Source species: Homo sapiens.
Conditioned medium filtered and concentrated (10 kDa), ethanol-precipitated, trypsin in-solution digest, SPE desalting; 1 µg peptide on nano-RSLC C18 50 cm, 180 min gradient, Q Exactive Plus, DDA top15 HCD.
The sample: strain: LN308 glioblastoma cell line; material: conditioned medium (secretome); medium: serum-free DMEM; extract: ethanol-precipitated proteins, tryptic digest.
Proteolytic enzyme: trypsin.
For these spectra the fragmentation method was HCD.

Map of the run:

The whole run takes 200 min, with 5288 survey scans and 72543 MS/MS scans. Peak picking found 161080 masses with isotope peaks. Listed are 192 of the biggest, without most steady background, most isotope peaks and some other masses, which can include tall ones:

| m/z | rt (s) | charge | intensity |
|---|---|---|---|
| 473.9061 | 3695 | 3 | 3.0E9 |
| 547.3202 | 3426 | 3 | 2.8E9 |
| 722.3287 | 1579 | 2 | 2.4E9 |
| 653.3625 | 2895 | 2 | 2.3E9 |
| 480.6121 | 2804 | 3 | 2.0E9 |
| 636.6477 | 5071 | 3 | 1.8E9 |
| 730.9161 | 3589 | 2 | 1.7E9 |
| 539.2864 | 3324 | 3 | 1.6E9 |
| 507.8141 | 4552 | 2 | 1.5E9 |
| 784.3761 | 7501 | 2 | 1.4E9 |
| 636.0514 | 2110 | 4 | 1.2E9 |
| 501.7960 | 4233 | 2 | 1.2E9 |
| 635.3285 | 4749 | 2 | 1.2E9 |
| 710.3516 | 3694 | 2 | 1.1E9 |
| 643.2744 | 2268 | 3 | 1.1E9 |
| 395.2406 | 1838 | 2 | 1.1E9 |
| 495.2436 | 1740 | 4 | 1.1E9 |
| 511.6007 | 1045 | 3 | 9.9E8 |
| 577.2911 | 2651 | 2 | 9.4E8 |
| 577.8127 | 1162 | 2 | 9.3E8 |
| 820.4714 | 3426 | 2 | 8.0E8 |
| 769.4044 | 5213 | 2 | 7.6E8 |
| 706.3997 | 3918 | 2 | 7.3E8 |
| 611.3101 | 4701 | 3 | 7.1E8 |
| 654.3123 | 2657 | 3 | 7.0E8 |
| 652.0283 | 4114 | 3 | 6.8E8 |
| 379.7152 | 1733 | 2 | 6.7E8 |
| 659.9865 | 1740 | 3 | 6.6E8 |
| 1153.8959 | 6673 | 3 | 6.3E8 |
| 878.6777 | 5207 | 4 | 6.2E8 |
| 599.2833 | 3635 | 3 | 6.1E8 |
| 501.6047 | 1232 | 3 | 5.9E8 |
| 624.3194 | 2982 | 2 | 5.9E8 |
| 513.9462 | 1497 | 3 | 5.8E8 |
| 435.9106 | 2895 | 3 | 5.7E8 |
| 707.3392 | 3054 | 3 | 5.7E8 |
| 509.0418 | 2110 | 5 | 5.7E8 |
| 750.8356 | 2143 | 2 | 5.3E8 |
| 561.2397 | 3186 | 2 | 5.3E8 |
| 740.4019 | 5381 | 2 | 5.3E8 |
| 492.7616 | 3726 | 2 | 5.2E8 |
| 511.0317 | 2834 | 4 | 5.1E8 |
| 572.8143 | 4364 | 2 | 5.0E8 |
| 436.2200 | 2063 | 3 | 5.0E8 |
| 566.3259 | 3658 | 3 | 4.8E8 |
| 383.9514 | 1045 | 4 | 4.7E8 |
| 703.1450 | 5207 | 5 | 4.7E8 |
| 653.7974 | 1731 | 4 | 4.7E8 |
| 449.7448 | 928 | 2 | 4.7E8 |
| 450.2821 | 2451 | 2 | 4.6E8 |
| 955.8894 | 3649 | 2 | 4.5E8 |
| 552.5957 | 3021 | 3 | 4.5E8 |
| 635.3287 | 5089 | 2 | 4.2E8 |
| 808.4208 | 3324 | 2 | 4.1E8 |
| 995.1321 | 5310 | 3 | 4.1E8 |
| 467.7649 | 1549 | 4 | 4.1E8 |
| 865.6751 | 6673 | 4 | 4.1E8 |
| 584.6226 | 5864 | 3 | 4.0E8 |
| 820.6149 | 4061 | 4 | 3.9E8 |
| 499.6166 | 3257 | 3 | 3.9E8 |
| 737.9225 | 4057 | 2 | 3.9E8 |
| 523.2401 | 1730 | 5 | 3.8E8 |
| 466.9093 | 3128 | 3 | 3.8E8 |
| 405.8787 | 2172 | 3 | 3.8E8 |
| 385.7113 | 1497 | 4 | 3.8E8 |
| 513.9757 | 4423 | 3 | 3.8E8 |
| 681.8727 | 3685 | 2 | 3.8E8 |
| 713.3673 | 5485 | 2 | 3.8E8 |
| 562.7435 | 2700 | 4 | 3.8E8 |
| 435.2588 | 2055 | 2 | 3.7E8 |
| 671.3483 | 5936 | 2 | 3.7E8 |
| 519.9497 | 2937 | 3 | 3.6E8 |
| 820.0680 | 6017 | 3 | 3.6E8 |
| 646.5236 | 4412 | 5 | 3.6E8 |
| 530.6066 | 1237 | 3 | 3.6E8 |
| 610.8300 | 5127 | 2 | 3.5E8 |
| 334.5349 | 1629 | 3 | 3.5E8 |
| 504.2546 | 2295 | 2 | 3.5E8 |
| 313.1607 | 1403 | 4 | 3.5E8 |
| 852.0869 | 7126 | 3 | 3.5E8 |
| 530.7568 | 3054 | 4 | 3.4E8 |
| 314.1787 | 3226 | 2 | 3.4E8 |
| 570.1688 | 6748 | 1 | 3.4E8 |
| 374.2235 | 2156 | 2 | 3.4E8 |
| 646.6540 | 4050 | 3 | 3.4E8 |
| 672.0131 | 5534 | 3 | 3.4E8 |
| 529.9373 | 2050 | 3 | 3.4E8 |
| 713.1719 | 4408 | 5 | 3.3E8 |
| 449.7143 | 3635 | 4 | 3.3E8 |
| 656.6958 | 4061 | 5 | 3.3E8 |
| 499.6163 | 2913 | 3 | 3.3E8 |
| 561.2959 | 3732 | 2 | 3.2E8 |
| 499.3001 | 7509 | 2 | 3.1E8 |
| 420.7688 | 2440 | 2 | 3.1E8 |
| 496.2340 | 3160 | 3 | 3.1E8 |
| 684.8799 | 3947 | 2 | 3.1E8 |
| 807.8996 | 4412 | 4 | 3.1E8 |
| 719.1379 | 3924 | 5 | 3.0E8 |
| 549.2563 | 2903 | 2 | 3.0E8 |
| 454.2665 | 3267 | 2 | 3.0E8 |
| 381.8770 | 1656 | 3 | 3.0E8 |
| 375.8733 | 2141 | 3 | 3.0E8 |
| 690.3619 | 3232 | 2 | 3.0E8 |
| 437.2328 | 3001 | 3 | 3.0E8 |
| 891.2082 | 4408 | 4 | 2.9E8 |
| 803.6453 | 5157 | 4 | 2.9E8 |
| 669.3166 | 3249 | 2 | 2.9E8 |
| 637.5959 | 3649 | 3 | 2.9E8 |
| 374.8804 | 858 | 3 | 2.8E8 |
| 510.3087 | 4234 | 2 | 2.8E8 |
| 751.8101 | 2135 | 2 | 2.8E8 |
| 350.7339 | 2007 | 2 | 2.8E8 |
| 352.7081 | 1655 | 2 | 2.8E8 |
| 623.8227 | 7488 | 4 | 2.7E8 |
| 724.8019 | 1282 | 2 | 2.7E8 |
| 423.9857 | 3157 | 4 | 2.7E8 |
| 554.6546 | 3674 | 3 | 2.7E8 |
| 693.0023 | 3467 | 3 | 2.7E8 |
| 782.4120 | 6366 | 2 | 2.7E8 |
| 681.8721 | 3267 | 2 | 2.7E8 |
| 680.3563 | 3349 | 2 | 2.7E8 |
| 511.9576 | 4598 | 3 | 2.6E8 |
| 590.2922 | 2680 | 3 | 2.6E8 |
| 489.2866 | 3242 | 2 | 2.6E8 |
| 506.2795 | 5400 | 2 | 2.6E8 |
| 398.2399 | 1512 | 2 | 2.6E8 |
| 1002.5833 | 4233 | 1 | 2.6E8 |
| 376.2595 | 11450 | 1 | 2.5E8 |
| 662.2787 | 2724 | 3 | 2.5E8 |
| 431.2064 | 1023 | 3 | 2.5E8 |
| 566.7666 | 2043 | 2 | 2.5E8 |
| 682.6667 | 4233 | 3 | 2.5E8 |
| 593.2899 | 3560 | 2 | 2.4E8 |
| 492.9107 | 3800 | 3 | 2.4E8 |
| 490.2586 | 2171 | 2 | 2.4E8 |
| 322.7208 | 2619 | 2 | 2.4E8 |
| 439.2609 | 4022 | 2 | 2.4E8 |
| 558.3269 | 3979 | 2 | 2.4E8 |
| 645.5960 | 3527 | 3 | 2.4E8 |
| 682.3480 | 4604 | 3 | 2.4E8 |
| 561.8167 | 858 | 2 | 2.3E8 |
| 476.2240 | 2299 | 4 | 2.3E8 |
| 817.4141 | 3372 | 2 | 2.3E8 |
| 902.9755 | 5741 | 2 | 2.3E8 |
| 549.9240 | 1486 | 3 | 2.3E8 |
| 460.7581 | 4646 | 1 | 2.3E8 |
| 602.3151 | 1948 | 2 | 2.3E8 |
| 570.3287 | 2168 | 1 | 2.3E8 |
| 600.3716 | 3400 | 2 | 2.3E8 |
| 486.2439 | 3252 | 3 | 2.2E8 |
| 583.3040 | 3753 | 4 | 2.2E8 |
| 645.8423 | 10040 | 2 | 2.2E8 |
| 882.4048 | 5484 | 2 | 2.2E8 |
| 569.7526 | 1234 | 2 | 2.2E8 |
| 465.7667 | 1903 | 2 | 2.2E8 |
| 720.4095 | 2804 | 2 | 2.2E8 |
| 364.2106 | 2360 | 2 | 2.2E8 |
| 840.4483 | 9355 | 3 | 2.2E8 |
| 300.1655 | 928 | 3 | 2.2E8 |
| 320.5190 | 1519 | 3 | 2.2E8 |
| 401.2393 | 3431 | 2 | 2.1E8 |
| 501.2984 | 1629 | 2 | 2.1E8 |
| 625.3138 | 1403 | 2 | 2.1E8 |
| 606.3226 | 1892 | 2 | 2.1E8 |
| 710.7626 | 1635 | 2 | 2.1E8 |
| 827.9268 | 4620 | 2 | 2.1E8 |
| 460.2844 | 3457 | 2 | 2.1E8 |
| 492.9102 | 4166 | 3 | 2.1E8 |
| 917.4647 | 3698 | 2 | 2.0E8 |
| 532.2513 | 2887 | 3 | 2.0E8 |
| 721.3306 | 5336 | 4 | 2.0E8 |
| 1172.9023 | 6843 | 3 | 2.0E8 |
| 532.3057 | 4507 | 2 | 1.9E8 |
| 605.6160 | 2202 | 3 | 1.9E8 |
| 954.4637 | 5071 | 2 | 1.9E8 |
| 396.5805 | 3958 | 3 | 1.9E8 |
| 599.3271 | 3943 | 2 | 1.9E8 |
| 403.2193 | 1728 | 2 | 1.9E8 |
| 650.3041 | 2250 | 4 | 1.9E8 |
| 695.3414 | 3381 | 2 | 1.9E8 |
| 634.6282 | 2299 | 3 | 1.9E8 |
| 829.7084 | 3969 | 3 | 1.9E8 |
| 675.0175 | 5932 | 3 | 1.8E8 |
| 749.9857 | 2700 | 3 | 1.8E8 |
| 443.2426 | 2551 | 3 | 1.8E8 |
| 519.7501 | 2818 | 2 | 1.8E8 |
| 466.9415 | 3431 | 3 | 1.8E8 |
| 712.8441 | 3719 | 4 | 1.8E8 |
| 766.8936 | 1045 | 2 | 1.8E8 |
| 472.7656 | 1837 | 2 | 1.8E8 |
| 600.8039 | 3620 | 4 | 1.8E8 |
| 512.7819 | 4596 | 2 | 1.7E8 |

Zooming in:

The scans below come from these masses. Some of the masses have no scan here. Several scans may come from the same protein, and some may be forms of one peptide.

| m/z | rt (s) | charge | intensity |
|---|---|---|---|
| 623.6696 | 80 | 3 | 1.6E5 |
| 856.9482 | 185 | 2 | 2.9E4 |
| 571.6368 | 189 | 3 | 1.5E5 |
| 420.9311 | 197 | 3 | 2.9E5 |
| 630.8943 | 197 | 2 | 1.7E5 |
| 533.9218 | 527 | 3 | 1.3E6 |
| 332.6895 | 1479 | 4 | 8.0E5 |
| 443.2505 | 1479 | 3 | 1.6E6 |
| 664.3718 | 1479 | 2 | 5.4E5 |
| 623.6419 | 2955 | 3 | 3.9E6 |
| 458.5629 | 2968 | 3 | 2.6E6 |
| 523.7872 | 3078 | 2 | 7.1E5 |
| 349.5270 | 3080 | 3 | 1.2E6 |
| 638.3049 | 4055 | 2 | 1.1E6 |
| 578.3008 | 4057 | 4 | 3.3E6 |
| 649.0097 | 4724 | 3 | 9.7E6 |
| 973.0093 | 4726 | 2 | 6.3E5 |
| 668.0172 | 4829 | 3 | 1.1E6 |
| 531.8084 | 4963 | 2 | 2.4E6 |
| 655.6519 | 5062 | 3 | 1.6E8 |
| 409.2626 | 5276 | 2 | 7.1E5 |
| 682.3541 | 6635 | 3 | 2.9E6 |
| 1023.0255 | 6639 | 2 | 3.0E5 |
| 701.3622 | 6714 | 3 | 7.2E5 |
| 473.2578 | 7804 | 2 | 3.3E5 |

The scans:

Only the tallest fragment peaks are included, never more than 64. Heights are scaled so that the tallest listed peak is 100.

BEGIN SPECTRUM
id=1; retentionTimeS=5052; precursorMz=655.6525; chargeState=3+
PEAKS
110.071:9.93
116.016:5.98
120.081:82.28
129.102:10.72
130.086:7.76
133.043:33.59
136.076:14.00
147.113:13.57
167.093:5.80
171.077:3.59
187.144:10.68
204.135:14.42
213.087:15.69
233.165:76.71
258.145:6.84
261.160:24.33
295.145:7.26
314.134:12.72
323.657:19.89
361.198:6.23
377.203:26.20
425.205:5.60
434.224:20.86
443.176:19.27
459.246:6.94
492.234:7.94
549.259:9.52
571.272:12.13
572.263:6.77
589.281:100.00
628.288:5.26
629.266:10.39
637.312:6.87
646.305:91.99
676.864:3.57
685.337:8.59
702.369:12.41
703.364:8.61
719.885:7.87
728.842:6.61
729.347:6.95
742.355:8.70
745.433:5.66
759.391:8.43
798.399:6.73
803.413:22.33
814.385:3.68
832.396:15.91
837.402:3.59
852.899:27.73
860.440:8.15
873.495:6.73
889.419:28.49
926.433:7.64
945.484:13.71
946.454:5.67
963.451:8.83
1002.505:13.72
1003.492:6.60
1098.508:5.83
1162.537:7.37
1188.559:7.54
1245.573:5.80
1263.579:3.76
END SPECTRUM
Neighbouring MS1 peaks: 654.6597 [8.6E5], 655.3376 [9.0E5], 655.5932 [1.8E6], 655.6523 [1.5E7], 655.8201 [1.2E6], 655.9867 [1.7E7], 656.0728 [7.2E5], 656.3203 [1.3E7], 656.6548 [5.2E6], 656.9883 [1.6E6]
Identified fragments: nothing assigned
Candidate peptides: no confident match

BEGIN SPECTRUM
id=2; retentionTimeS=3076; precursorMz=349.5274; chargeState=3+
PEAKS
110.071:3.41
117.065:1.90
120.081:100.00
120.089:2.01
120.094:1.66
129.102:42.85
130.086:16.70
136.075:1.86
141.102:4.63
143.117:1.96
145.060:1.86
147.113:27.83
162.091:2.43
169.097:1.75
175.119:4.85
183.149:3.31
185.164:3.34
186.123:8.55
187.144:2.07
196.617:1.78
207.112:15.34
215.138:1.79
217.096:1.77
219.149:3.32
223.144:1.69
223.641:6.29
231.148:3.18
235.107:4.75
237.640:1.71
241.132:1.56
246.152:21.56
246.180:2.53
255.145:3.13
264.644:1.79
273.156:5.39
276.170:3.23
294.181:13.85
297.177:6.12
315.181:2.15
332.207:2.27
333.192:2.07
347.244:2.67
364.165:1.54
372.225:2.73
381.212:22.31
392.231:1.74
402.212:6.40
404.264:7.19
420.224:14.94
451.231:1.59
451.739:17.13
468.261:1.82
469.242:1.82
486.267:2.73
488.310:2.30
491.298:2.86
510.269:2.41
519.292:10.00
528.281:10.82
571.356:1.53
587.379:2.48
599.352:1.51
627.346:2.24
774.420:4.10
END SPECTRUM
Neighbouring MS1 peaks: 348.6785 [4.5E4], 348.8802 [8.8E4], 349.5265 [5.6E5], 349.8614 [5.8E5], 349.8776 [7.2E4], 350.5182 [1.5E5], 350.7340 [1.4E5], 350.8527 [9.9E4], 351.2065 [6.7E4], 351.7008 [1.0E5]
Identified fragments:
* 147.11 = y1+ +K
* 294.18 = y2+ +F
* 381.21 = y3+ +S
* 528.28 = y4+ +F
* 264.64 = y4++
* 627.35 = y5+ +V
* 774.42 = y6+ +F
* 145.06 = b2+ +SG
* 273.16 = b3+ +K
* 420.22 = b4+ +F
* 519.29 = b5+ +V
* 129.10 = y1-H2O+
* 130.09 = y1-NH3+
* 276.17 = y2-H2O+
* 510.27 = y4-H2O+
* 255.15 = b3-H2O+
* 402.21 = b4-H2O+
* 117.07 = a2+
* 392.23 = a4+
* 491.30 = a5+
* 186.12 = int. GK
* 207.11 = int. FS-CO
* 217.10 = int. FS-H2O
* 235.11 = int. FS
* 333.19 = int. GKF
* 120.08 = imm F
Candidate peptides:
#1 SGKFVFSFK (confident, 99%)
From: NEDD8-conjugating enzyme Ubc12 (UBE2M, P61081)

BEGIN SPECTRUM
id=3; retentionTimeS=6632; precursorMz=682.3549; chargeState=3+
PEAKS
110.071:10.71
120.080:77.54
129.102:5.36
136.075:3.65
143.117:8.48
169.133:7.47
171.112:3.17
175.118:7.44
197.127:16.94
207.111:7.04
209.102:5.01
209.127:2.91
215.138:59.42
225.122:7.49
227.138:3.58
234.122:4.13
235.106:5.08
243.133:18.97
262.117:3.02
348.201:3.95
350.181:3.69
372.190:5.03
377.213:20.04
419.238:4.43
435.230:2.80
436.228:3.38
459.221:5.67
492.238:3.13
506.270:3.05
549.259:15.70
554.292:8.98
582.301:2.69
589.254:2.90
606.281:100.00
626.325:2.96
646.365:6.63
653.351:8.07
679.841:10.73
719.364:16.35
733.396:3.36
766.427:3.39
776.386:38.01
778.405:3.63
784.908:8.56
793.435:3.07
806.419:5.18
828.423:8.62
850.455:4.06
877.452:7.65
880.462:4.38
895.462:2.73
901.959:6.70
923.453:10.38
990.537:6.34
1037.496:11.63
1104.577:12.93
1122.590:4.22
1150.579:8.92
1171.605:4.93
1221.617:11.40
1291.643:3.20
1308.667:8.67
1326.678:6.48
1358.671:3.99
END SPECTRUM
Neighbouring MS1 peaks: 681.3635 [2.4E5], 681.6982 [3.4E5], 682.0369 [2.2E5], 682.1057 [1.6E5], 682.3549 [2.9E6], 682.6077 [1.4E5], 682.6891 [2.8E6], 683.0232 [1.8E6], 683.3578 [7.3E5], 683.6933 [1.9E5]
Identified fragments:
* 175.12 = y1+ +R
* 377.21 = y3+ +TT
* 492.24 = y4+ +D
* 549.26 = y5+ +G
* 606.28 = y6+ +G
* 719.36 = y7+ +I
* 776.39 = y8+ +G
* 923.45 = y9+ +F
* 1037.50 = y10+ +N
* 1150.58 = y11+ +L
* 1221.62 = y12+ +A
* 1358.67 = y13+ +H
* 679.84 = y13++
* 784.91 = y15++ +PL
* 828.42 = y16++ +S
* 901.96 = y17++ +F
* 243.13 = b2+ +EL
* 895.46 = b8+
* 1122.59 = b10+ +LN
* 1326.68 = b12+ +FG
* 589.25 = y6-NH3+
* 225.12 = b2-H2O+
* 372.19 = b3-H2O+
* 459.22 = b4-H2O+
* 806.42 = b7-H2O+
* 877.45 = b8-H2O+
* 990.54 = b9-H2O+
* 1104.58 = b10-H2O+
* 626.33 = b11-H2O++
* 1308.67 = b12-H2O+
* 215.14 = a2+
* 143.12 = int. GI-CO
* 171.11 = int. GI
* 207.11 = int. FS-CO
* 209.10 = int. HA
* 234.12 = int. NF-CO
* 235.11 = int. FS
* 262.12 = int. NF
* 348.20 = int. PLH
* 419.24 = int. PLHA
* 435.23 = int. SPLH
* 436.23 = int. HALN
* 646.37 = int. PLHALN
* 110.07 = imm H
* 120.08 = imm F
Candidate peptides:
#1 ELFSPLHALNFGIGGDTTR (confident, 99%)
From: Platelet-activating factor acetylhydrolase IB subunit alpha2 (PAFAH1B2, P68402)

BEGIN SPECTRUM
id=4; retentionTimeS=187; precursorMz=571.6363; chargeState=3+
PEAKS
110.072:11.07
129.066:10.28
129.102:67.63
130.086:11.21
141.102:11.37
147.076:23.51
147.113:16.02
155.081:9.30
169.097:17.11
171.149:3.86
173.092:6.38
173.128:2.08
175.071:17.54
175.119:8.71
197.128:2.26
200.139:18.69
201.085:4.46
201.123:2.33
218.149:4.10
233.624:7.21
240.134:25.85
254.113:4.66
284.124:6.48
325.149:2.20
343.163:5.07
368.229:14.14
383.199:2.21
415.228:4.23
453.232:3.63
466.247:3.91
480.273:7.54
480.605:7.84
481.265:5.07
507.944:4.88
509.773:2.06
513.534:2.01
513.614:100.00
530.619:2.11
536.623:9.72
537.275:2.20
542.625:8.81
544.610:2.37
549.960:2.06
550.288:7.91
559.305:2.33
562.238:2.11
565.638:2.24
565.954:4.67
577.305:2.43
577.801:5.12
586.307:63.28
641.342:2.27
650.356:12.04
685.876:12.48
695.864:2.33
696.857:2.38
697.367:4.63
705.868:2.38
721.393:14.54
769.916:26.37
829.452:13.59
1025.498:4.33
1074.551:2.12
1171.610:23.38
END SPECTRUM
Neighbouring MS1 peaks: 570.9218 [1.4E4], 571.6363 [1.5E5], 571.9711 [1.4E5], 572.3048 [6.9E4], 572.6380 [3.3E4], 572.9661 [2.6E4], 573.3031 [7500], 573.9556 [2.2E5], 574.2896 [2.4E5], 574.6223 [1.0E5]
Identified fragments:
* 147.11 = y1+ +K
* 218.15 = y2+ +A
* 829.45 = y8+
* 415.23 = y8++
* 1074.55 = y11+ +GST
* 1171.61 = y12+ +P
* 586.31 = y12++
* 650.36 = y13++ +K
* 685.88 = y14++ +A
* 721.39 = y15++ +A
* 481.27 = y15+++
* 769.92 = y16++ +P
* 513.61 = y16+++
* 542.63 = y17+++ +S
* 175.07 = b2+ +SS
* 343.16 = b4+ +PA
* 129.10 = y1-H2O+
* 130.09 = y1-NH3+
* 200.14 = y2-H2O+
* 201.12 = y2-NH3+
* 577.31 = y12-H2O++
* 577.80 = y12-NH3++
* 641.34 = y13-H2O++
* 254.11 = b3-H2O+
* 325.15 = b4-H2O+
* 383.20 = b9-H2O++
* 695.86 = b15-H2O++
* 147.08 = a2+
* 565.64 = precursor-H2O+++
* 565.95 = precursor-NH3+++
* 141.10 = int. PA-CO
* 155.08 = int. PG
* 169.10 = int. PA
* 240.13 = int. PAA
* 368.23 = int. PAAK
Candidate peptides:
#1 SSPAAKPGSTPSRPSSAK (confident, 99%)
From: Microtubule-associated protein RP/EB family member 2 (MAPRE2, Q15555)

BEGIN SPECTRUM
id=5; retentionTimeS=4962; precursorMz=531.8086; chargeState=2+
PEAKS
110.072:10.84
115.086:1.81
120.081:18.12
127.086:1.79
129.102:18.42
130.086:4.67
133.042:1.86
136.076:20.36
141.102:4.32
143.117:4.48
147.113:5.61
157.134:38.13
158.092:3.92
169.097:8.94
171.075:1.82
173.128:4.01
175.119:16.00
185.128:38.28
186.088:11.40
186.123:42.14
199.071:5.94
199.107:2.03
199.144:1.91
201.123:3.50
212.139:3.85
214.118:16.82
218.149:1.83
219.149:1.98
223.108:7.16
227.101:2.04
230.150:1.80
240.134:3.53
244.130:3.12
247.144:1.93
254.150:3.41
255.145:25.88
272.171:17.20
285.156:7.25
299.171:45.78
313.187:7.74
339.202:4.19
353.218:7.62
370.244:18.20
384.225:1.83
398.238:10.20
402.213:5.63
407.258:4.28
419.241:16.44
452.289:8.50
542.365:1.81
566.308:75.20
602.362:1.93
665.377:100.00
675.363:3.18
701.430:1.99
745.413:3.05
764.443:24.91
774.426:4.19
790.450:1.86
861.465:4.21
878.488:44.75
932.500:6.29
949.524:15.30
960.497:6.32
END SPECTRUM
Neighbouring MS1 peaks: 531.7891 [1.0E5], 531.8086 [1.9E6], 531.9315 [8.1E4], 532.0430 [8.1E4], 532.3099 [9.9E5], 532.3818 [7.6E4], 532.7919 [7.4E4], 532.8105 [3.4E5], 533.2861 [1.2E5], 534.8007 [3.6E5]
Identified fragments:
* 175.12 = y1+ +R
* 272.17 = y2+ +P
* 419.24 = y3+ +F
* 566.31 = y4+ +F
* 665.38 = y5+ +V
* 764.44 = y6+ +V
* 878.49 = y7+ +N
* 949.52 = y8+ +A
* 185.13 = b2+ +LA
* 299.17 = b3+ +N
* 398.24 = b4+ +V
* 158.09 = y1-NH3+
* 255.15 = y2-NH3+
* 402.21 = y3-NH3+
* 861.47 = y7-NH3+
* 932.50 = y8-NH3+
* 157.13 = a2+
* 370.24 = a4+
* 186.09 = int. AN
* 186.12 = int. NV-CO
* 199.14 = int. VV
* 214.12 = int. NV
* 219.15 = int. VF-CO
* 247.14 = int. VF
* 285.16 = int. ANV
* 313.19 = int. NVV
* 384.23 = int. ANVV
* 120.08 = imm F
Candidate peptides:
#1 LANVVFFPR (confident, 99%)
From: Platelet-derived growth factor D (PDGFD, Q9GZP0)

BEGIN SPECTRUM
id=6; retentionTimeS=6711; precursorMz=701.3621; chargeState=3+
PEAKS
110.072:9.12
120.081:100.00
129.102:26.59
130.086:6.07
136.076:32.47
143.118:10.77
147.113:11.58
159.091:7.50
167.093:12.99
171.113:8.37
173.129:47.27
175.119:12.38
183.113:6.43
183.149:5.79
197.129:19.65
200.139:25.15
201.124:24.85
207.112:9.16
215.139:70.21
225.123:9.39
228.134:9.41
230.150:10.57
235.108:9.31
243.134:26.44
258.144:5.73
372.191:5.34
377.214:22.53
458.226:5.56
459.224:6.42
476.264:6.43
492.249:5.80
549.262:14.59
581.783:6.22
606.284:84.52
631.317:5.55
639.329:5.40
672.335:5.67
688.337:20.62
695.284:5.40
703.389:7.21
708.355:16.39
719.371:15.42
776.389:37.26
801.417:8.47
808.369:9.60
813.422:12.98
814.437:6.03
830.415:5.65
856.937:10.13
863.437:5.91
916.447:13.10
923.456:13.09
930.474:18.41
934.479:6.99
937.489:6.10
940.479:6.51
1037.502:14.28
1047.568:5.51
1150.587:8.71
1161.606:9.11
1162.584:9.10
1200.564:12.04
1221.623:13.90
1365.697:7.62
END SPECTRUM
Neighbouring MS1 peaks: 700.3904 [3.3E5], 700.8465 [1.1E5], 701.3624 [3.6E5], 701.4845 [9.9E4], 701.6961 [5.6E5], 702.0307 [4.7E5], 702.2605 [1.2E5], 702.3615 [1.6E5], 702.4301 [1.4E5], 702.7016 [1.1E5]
Relative to scan 3, the neutral mass is about 57.02 Da heavier. Recurring here: scan 3's y5+, y6+, y7+, y8+, y9+, y10+, y11+ and y12+. Moved by the same mass, divided by the ion's charge: that scan's y13++ to 708.36, y15++ to 813.42, y16++ to 856.94, y17++ to 930.47.
Identified fragments:
* 175.12 = y1+ +R
* 377.21 = y3+ +TT
* 549.26 = y5+ +GD
* 606.28 = y6+ +G
* 719.37 = y7+ +I
* 776.39 = y8+ +G
* 923.46 = y9+ +F
* 1037.50 = y10+ +N
* 1150.59 = y11+ +L
* 1221.62 = y12+ +A
* 708.36 = y13++ +H[+57.0215]
* 813.42 = y15++ +PL
* 856.94 = y16++ +S
* 930.47 = y17++ +F
* 243.13 = b2+ +EL
* 863.44 = b16++
* 225.12 = b2-H2O+
* 372.19 = b3-H2O+
* 459.22 = b4-H2O+
* 934.48 = b8-H2O+
* 1047.57 = b9-H2O+
* 1161.61 = b10-H2O+
* 1162.58 = b10-NH3+
* 1365.70 = b12-H2O+
* 215.14 = a2+
* 143.12 = int. GI-CO
* 171.11 = int. GI
* 200.14 = int. LN-CO
* 207.11 = int. FS-CO
* 228.13 = int. LN
* 235.11 = int. FS
* 476.26 = int. PLH[+57.0215]A
* 703.39 = int. PLH[+57.0215]ALN
* 110.07 = imm H
* 120.08 = imm F
Candidate peptides:
#1 ELFSPLH[+57.0215]ALNFGIGGDTTR (leaning, 75%)
#2 none of these (doubtful, 25%)
From: Platelet-activating factor acetylhydrolase IB subunit alpha2 (PAFAH1B2, P68402), if the peptide is right

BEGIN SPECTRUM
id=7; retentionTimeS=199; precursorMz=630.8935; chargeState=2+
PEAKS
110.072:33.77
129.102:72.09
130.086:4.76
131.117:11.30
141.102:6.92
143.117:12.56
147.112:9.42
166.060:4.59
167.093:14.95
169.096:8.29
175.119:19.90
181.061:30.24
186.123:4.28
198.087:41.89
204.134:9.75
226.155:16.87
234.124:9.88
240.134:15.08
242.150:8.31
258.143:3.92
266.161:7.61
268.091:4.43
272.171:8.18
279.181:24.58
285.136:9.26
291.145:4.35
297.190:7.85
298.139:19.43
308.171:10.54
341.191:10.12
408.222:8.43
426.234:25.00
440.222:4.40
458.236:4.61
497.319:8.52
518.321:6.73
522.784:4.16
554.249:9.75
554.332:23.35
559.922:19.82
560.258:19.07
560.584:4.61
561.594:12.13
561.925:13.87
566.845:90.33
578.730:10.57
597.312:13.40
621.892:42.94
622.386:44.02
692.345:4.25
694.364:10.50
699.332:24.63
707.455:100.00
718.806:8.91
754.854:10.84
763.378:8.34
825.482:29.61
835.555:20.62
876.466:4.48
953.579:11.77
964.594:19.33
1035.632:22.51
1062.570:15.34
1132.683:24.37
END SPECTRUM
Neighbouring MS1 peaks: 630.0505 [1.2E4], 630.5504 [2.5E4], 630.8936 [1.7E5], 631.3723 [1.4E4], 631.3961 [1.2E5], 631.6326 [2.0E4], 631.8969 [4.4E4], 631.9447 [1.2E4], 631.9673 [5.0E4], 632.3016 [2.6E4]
Identified fragments:
* 175.12 = y1+ +R
* 272.17 = y2+ +P
* 497.32 = y4+ +PK
* 707.46 = y6+ +PL
* 835.56 = y7+ +K
* 964.59 = y8+ +E
* 1035.63 = y9+ +A
* 518.32 = y9++
* 1132.68 = y10+ +P
* 566.85 = y10++
* 226.16 = b2+ +KP
* 297.19 = b3+ +A
* 426.23 = b4+ +E
* 554.33 = b5+ +K
* 279.18 = b3-H2O+
* 408.22 = b4-H2O+
* 621.89 = precursor-H2O++
* 141.10 = int. PA-CO
* 169.10 = int. PA
* 240.13 = int. EK-H2O
* 258.14 = int. EK
* 298.14 = int. PAE
Candidate peptides:
#1 KPAEKPLPKPR (confident, 99%)
From: Hepatoma-derived growth factor-related protein 2 (HDGFL2, Q7Z4V5)

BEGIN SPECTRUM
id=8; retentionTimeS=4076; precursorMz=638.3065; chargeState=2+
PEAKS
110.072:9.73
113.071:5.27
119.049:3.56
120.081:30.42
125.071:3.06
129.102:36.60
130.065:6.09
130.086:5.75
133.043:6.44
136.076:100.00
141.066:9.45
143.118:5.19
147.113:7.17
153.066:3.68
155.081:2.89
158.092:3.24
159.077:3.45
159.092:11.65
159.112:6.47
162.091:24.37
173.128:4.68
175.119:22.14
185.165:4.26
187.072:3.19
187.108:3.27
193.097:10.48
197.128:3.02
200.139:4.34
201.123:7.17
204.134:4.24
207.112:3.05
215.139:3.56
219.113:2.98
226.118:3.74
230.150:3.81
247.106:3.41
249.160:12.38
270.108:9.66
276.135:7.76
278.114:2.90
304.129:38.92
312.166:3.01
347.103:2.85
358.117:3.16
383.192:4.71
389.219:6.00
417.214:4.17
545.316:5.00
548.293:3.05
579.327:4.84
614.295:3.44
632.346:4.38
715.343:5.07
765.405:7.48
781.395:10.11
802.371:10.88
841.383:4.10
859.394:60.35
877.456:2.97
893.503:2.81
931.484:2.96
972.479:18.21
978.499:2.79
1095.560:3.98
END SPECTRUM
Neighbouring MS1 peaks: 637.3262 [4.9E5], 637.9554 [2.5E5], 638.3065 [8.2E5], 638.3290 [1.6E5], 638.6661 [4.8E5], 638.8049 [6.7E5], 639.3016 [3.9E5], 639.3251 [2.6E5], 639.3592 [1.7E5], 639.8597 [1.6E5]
Identified fragments:
* 175.12 = y1+ +R
* 614.30 = y4+ +YFE
* 715.34 = y5+ +T
* 802.37 = y6+ +S
* 859.39 = y7+ +G
* 972.48 = y8+ +I
* 141.07 = b2+ +[+26.0157]-GG
* 304.13 = b3+ +Y
* 417.21 = b4+ +I
* 158.09 = y1-NH3+
* 841.38 = y7-H2O+
* 113.07 = a2+
* 276.14 = a3+
* 389.22 = a4+
* 120.08 = imm F
* 136.08 = imm Y
Candidate peptides:
#1 [+26.0157]-GGYIGSTYFER (fairly confident, 85%)
#2 none of these (doubtful, 15%)
From: NEDD8-conjugating enzyme Ubc12 (UBE2M, P61081)

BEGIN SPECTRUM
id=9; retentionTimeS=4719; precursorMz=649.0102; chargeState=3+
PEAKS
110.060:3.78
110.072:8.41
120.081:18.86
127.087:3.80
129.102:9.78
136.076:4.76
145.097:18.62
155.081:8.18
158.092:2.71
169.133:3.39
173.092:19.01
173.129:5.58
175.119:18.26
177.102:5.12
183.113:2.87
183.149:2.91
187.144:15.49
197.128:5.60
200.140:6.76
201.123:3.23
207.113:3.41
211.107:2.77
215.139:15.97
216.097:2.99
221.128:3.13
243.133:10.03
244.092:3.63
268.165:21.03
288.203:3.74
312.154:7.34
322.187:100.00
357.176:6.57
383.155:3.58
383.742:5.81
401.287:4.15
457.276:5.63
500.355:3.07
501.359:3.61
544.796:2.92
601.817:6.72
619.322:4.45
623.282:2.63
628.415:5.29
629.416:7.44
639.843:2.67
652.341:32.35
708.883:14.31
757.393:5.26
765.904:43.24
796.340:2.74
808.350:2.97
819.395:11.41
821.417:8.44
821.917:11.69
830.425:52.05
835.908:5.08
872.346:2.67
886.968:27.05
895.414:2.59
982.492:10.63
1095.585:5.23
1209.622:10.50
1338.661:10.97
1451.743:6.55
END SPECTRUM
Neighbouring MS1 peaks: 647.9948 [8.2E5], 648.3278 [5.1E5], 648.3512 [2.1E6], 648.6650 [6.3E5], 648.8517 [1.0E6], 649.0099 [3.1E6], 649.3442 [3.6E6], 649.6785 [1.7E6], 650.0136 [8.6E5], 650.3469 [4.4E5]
Identified fragments:
* 175.12 = y1+ +R
* 322.19 = y2+ +F
* 623.28 = y5+ +GED
* 819.40 = y7+ +PV
* 544.80 = y9++ +LR
* 601.82 = y10++ +N
* 652.34 = y11++ +T
* 708.88 = y12++ +I
* 765.90 = y13++ +N
* 830.43 = y14++ +E
* 886.97 = y15++ +L
* 173.09 = b2+ +AT
* 158.09 = y1-NH3+
* 757.39 = y13-NH3++
* 821.42 = y14-H2O++
* 821.92 = y14-NH3++
* 155.08 = b2-H2O+
* 268.17 = b3-H2O+
* 145.10 = a2+
* 169.13 = int. PV-CO
* 187.14 = int. TL-CO
* 197.13 = int. PV
* 215.14 = int. TL
* 216.10 = int. TN
* 243.13 = int. LE
* 244.09 = int. EN
* 357.18 = int. LEN
* 120.08 = imm F
Candidate peptides:
#1 ATLENITNLRPVGEDFR (confident, 99%)
From: CXXC motif containing zinc binding protein (CZIB, Q9NWV4)

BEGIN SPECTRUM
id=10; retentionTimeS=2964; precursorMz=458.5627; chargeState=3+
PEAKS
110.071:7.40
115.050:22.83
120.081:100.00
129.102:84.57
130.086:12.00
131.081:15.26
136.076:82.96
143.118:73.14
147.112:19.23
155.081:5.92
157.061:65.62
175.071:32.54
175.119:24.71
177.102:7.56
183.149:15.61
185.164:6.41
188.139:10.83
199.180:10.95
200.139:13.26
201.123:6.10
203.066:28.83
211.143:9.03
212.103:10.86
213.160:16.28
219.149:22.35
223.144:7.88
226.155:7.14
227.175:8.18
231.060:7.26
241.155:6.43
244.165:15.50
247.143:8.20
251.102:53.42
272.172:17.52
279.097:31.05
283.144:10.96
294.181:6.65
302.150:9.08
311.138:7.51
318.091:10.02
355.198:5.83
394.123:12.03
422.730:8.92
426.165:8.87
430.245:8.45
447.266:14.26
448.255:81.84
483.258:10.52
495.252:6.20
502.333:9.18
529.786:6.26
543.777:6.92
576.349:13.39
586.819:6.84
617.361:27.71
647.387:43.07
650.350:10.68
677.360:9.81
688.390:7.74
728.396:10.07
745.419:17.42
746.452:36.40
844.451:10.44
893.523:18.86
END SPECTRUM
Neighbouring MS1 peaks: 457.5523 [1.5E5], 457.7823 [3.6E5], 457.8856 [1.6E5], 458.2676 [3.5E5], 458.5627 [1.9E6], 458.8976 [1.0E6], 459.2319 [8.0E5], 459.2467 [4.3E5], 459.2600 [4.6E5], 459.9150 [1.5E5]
Identified fragments:
* 147.11 = y1+ +K
* 294.18 = y2+ +F
* 448.26 = y4+ +PG
* 576.35 = y5+ +K
* 647.39 = y6+ +A
* 746.45 = y7+ +V
* 893.52 = y8+ +F
* 447.27 = y8++
* 203.07 = b2+ +SD
* 318.09 = b3+ +D
* 129.10 = y1-H2O+
* 130.09 = y1-NH3+
* 430.25 = y4-H2O+
* 175.07 = a2+
* 302.15 = int. PGF
* 394.12 = int. DDY
* 426.17 = int. DYF
* 120.08 = imm F
* 136.08 = imm Y
Candidate peptides:
#1 SDDYFVAKPGFK (confident, 99%)
From: Platelet-derived growth factor D (PDGFD, Q9GZP0)

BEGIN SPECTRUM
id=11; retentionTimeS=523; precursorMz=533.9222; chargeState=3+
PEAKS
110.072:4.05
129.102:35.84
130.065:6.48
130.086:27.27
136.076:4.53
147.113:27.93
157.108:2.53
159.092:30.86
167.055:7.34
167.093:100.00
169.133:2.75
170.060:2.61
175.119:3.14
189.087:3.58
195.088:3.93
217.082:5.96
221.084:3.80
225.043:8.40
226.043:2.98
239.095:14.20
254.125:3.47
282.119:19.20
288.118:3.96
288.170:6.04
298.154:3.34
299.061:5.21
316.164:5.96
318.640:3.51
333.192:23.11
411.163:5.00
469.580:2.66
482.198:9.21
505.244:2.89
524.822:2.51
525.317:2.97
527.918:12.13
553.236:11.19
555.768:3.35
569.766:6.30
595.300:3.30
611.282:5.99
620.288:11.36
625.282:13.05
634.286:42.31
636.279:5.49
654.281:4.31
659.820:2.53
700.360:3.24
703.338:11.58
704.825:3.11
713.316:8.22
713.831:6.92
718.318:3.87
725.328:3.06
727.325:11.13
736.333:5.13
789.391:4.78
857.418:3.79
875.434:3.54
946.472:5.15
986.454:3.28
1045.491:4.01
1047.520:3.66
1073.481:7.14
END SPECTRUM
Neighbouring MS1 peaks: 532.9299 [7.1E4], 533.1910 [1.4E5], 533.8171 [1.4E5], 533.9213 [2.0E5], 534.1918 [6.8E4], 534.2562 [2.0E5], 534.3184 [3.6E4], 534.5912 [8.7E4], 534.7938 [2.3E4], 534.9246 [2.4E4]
Identified fragments:
* 147.11 = y1+ +K
* 333.19 = y2+ +W
* 875.43 = y6+
* 946.47 = y7+ +A
* 1047.52 = y8+ +T
* 595.30 = y10++ +AA
* 659.82 = y11++ +E
* 703.34 = y12++ +S
* 282.12 = b2+ +H[+57.0215]S
* 411.16 = b3+ +E
* 482.20 = b4+ +A
* 553.24 = b5+ +A
* 654.28 = b6+ +T
* 725.33 = b7+ +A
* 505.24 = b9++ +QR
* 569.77 = b10++ +E
* 634.29 = b11++ +E
* 727.33 = b12++ +W
* 129.10 = y1-H2O+
* 130.09 = y1-NH3+
* 316.16 = y2-NH3+
* 857.42 = y6-H2O+
* 636.28 = b6-H2O+
* 318.64 = b6-H2O++
* 625.28 = b11-H2O++
* 718.32 = b12-H2O++
* 167.09 = a1+
* 254.13 = a2+
* 527.92 = precursor-H2O+++
* 189.09 = int. SE-CO
* 217.08 = int. SE
* 288.12 = int. SEA
* 110.07 = imm H
* 159.09 = imm W
Candidate peptides:
#1 H[+57.0215]SEAATAQREEWK (leaning, 70%)
#2 [+57.0215]-HSEAATAQREEWK (doubtful, 15%)
The peaks do not settle the modification site.
From: Heterogeneous nuclear ribonucleoprotein D0 (HNRNPD, Q14103)

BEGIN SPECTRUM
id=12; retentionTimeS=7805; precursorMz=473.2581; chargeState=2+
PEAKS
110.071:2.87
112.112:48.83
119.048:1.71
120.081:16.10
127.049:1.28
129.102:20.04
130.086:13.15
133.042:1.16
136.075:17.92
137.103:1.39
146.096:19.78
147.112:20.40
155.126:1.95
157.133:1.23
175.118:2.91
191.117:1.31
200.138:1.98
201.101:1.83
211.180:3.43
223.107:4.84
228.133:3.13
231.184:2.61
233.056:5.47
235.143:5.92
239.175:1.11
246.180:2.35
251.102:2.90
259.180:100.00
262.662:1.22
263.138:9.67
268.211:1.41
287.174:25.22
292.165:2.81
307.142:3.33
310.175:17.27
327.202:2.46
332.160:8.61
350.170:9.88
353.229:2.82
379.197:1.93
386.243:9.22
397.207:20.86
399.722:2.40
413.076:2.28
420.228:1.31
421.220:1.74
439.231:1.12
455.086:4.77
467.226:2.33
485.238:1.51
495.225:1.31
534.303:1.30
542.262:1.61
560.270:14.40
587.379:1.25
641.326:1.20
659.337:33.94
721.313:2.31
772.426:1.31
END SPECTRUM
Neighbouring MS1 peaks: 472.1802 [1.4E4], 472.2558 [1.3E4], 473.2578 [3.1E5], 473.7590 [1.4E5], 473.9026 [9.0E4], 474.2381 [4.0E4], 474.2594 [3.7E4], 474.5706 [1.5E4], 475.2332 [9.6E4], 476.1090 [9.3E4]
Identified fragments:
* 147.11 = y1+ +K
* 310.18 = y2+ +Y
* 397.21 = y3+ +S
* 560.27 = y4+ +Y
* 659.34 = y5+ +V
* 772.43 = y6+ +I
* 287.17 = b2+ +[+26.0157]-FI
* 386.24 = b3+ +V
* 129.10 = y1-H2O+
* 130.09 = y1-NH3+
* 292.17 = y2-H2O+
* 379.20 = y3-H2O+
* 542.26 = y4-H2O+
* 641.33 = y5-H2O+
* 146.10 = a1+
* 259.18 = a2+
* 223.11 = int. YS-CO
* 235.14 = int. VY-CO
* 251.10 = int. YS
* 263.14 = int. VY
* 332.16 = int. VYS-H2O
* 350.17 = int. VYS
* 120.08 = imm F
* 136.08 = imm Y
Candidate peptides:
#1 [+26.0157]-FIVYSYK (fairly confident, 85%)
#2 none of these (doubtful, 15%)
From: Glia maturation factor beta (GMFB, P60983)

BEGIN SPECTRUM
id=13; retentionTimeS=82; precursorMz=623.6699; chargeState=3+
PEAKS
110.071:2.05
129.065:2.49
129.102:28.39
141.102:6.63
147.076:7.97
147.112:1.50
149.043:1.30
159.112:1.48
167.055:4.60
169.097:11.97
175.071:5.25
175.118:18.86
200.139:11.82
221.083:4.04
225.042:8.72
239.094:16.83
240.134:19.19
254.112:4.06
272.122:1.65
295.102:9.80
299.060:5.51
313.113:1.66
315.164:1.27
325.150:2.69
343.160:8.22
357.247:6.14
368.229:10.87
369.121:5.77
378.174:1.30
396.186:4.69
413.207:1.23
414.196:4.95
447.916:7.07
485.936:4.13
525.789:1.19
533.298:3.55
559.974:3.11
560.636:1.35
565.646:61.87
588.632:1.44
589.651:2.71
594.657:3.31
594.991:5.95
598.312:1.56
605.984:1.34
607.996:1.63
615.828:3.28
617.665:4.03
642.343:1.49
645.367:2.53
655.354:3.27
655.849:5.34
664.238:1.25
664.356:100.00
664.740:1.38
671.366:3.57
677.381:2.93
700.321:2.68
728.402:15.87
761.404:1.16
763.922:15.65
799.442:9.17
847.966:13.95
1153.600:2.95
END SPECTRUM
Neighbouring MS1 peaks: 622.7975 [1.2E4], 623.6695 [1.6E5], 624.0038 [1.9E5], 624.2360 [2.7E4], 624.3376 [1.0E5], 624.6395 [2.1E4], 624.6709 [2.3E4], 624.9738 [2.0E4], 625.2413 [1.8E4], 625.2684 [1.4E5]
Relative to scan 4, the neutral mass is about 156.10 Da heavier. Recurring here: that scan's b2+ and b4+. Shifted by that mass, divided by the ion's charge: scan 4's y12++ to 664.36 (y13++ here), y13++ to 728.40 (y14++ here), y14++ to 763.92 (y15++ here), y15++ to 799.44 (y16++ here), y15+++ to 533.30 (y16+++ here).
Identified fragments:
* 175.12 = y1+ +R
* 645.37 = y6+
* 615.83 = y12++
* 664.36 = y13++ +P
* 728.40 = y14++ +K
* 763.92 = y15++ +A
* 799.44 = y16++ +A
* 533.30 = y16+++
* 847.97 = y17++ +P
* 565.65 = y17+++
* 594.66 = y18+++ +S
* 175.07 = b2+ +SS
* 272.12 = b3+ +P
* 343.16 = b4+ +A
* 414.20 = b5+ +A
* 655.35 = y13-H2O++
* 254.11 = b3-H2O+
* 325.15 = b4-H2O+
* 396.19 = b5-H2O+
* 147.08 = a2+
* 315.16 = a4+
* 617.67 = precursor-H2O+++
* 141.10 = int. PA-CO
* 169.10 = int. PA
* 200.14 = int. AK
* 240.13 = int. PAA
* 368.23 = int. PAAK
* 594.99 = y18+++ 13C
Candidate peptides:
#1 SSPAAKPGSTPSRPSSAKR (fairly confident, 90%)
From: Microtubule-associated protein RP/EB family member 2 (MAPRE2, Q15555)

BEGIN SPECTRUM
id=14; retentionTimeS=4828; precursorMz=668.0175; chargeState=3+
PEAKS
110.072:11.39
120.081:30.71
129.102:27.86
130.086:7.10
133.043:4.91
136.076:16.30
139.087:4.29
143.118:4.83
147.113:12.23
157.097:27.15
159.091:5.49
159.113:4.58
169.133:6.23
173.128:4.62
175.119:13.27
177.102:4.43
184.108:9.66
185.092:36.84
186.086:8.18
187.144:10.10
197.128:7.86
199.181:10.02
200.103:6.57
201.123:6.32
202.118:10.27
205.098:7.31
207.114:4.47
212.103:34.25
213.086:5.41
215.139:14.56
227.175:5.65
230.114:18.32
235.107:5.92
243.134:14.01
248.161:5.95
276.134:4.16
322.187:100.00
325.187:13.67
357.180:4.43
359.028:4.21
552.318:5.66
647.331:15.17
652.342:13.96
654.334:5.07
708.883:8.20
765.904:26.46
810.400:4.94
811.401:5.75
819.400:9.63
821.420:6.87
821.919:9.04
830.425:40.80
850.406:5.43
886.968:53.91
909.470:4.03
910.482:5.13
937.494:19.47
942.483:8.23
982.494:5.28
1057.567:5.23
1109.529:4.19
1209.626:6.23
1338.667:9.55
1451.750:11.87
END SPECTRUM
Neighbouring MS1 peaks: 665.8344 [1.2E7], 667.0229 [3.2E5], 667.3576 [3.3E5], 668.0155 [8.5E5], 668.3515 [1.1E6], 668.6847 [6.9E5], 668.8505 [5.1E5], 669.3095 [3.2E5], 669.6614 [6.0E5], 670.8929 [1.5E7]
Relative to scan 9, this peptide measures about 57.02 Da heavier. Recurring here: that scan's y1+, y2+, y7+, y11++, y12++, y13++, y14++ and y15++. Shifted by that mass: scan 9's b2+ to 230.11.
Identified fragments:
* 175.12 = y1+ +R
* 322.19 = y2+ +F
* 819.40 = y7+
* 652.34 = y11++
* 708.88 = y12++ +I
* 765.90 = y13++ +N
* 830.43 = y14++ +E
* 886.97 = y15++ +L
* 937.49 = y16++ +T
* 230.11 = b2+ +[+57.0215]-AT
* 821.42 = y14-H2O++
* 821.92 = y14-NH3++
* 212.10 = b2-H2O+
* 325.19 = b3-H2O+
* 202.12 = a2+
* 129.10 = int. VG-CO
* 157.10 = int. VG
* 169.13 = int. PV-CO
* 187.14 = int. TL-CO
* 197.13 = int. PV
* 215.14 = int. TL
* 243.13 = int. LE
* 120.08 = imm F
Candidate peptides:
#1 [+57.0215]-ATLENITNLRPVGEDFR (leaning, 80%)
#2 none of these (doubtful, 20%)
From: CXXC motif containing zinc binding protein (CZIB, Q9NWV4), if the peptide is right

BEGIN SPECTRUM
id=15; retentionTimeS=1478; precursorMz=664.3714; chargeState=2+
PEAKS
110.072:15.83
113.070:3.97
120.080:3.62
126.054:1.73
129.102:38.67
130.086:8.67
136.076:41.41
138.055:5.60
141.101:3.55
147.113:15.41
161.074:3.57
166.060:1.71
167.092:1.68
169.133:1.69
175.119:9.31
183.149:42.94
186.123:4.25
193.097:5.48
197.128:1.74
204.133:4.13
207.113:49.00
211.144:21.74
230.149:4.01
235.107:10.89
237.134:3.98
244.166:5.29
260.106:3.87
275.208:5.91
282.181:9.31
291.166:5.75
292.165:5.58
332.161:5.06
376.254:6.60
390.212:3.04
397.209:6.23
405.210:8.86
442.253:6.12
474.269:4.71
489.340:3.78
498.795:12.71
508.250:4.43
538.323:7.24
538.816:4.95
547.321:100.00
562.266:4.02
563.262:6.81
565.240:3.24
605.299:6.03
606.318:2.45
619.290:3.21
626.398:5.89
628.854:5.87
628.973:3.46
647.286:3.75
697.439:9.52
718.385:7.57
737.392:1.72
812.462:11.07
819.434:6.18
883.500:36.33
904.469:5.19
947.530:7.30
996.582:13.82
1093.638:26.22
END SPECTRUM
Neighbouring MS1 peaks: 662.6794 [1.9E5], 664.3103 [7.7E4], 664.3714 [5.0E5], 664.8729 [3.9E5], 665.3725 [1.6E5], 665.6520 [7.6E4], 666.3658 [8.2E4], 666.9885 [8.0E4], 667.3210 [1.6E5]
Identified fragments:
* 147.11 = y1+ +K
* 275.21 = y2+ +K
* 376.25 = y3+ +T
* 489.34 = y4+ +L
* 626.40 = y5+ +H
* 697.44 = y6+ +A
* 812.46 = y7+ +D
* 883.50 = y8+ +A
* 442.25 = y8++
* 996.58 = y9+ +L
* 498.80 = y9++
* 1093.64 = y10+ +P
* 547.32 = y10++
* 628.85 = y11++ +Y
* 235.11 = b2+ +AY
* 332.16 = b3+ +P
* 129.10 = y1-H2O+
* 130.09 = y1-NH3+
* 207.11 = a2+
* 183.15 = int. PL-CO
* 211.14 = int. PL
* 230.15 = int. TK
* 282.18 = int. PLA
* 397.21 = int. PLAD
* 110.07 = imm H
* 136.08 = imm Y
Candidate peptides:
#1 AYPLADAHLTKK (confident, 99%)
From: NHP2-like protein 1 (SNU13, P55769)

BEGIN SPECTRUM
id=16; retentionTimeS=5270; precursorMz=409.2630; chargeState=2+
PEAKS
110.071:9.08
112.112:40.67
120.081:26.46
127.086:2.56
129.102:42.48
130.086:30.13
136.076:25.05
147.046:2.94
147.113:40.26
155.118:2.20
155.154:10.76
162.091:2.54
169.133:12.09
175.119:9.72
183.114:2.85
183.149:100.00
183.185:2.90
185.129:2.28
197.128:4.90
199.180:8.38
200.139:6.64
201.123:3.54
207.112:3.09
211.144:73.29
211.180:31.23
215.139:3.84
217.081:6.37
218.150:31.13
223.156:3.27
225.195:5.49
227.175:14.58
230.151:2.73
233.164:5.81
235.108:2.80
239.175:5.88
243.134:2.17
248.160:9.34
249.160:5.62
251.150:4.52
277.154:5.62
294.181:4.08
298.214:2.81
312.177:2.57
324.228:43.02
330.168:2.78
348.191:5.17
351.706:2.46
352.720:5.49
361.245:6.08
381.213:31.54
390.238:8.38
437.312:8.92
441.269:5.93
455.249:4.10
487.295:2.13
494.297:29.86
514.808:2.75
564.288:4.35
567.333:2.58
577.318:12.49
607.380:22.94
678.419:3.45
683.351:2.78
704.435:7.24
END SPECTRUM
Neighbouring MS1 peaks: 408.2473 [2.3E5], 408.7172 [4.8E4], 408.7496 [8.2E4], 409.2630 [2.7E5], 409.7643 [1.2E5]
Identified fragments:
* 147.11 = y1+ +K
* 218.15 = y2+ +A
* 381.21 = y3+ +Y
* 494.30 = y4+ +L
* 607.38 = y5+ +I
* 678.42 = y6+ +A
* 211.14 = b2+ +[+26.0157]-LA
* 324.23 = b3+ +I
* 437.31 = b4+ +L
* 129.10 = y1-H2O+
* 130.09 = y1-NH3+
* 200.14 = y2-H2O+
* 201.12 = y2-NH3+
* 112.11 = a1+
* 183.15 = a2+
* 185.13 = int. AI
* 199.18 = int. IL-CO
* 207.11 = int. YA-CO
* 227.18 = int. IL
* 235.11 = int. YA
* 249.16 = int. LY-CO
* 277.15 = int. LY
* 298.21 = int. AIL
* 348.19 = int. LYA
* 390.24 = int. ILY
* 136.08 = imm Y
Candidate peptides:
#1 [+26.0157]-LAILYAK (fairly confident, 90%)
From: Hsc70-interacting protein (ST13, P50502) (or a close relative)

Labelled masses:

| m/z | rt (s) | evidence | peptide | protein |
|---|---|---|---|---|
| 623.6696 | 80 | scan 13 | SSPAAKPGSTPSRPSSAKR | MAPRE2 |
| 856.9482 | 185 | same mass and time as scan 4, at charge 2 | SSPAAKPGSTPSRPSSAK | MAPRE2 |
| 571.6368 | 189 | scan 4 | SSPAAKPGSTPSRPSSAK | MAPRE2 |
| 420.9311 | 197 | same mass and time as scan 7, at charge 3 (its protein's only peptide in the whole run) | KPAEKPLPKPR | HDGFL2 (rests on one peptide) |
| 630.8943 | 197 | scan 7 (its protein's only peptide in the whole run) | KPAEKPLPKPR | HDGFL2 (rests on one peptide) |
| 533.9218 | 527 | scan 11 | H[+57.0215]SEAATAQREEWK (site uncertain) | HNRNPD |
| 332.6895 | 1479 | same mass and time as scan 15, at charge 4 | AYPLADAHLTKK | SNU13 |
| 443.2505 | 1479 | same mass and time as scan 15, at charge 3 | AYPLADAHLTKK | SNU13 |
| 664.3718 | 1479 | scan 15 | AYPLADAHLTKK | SNU13 |
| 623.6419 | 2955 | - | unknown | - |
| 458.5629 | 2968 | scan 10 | SDDYFVAKPGFK | PDGFD |
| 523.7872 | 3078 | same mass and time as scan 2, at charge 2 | SGKFVFSFK | UBE2M |
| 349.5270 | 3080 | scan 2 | SGKFVFSFK | UBE2M |
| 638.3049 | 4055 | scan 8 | [+26.0157]-GGYIGSTYFER | UBE2M |
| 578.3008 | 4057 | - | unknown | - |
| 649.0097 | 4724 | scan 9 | ATLENITNLRPVGEDFR | CZIB |
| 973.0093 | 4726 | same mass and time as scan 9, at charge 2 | ATLENITNLRPVGEDFR | CZIB |
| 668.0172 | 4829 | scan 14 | [+57.0215]-ATLENITNLRPVGEDFR (uncertain) | CZIB, if the peptide is right |
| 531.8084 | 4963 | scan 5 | LANVVFFPR | PDGFD |
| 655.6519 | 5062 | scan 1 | unknown | - |
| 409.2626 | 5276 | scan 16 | [+26.0157]-LAILYAK | ST13 (or a close relative) |
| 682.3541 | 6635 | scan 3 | ELFSPLHALNFGIGGDTTR | PAFAH1B2 |
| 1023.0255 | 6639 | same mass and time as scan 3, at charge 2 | ELFSPLHALNFGIGGDTTR | PAFAH1B2 |
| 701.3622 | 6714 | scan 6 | ELFSPLH[+57.0215]ALNFGIGGDTTR (uncertain) | PAFAH1B2, if the peptide is right |
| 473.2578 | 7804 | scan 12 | [+26.0157]-FIVYSYK | GMFB |

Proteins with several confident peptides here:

- Scans 2 and 8: 2 peptides of NEDD8-conjugating enzyme Ubc12 (UBE2M, P61081). These scans cover residues 73-81 and 170-180 of its 183 residues.
- Scans 4 and 13: 2 peptides of Microtubule-associated protein RP/EB family member 2 (MAPRE2, Q15555). These scans cover residues 208-226 of its 327 residues.
- Scans 5 and 10: 2 peptides of Platelet-derived growth factor D (PDGFD, Q9GZP0). These scans cover residues 153-164 and 287-295 of its 370 residues.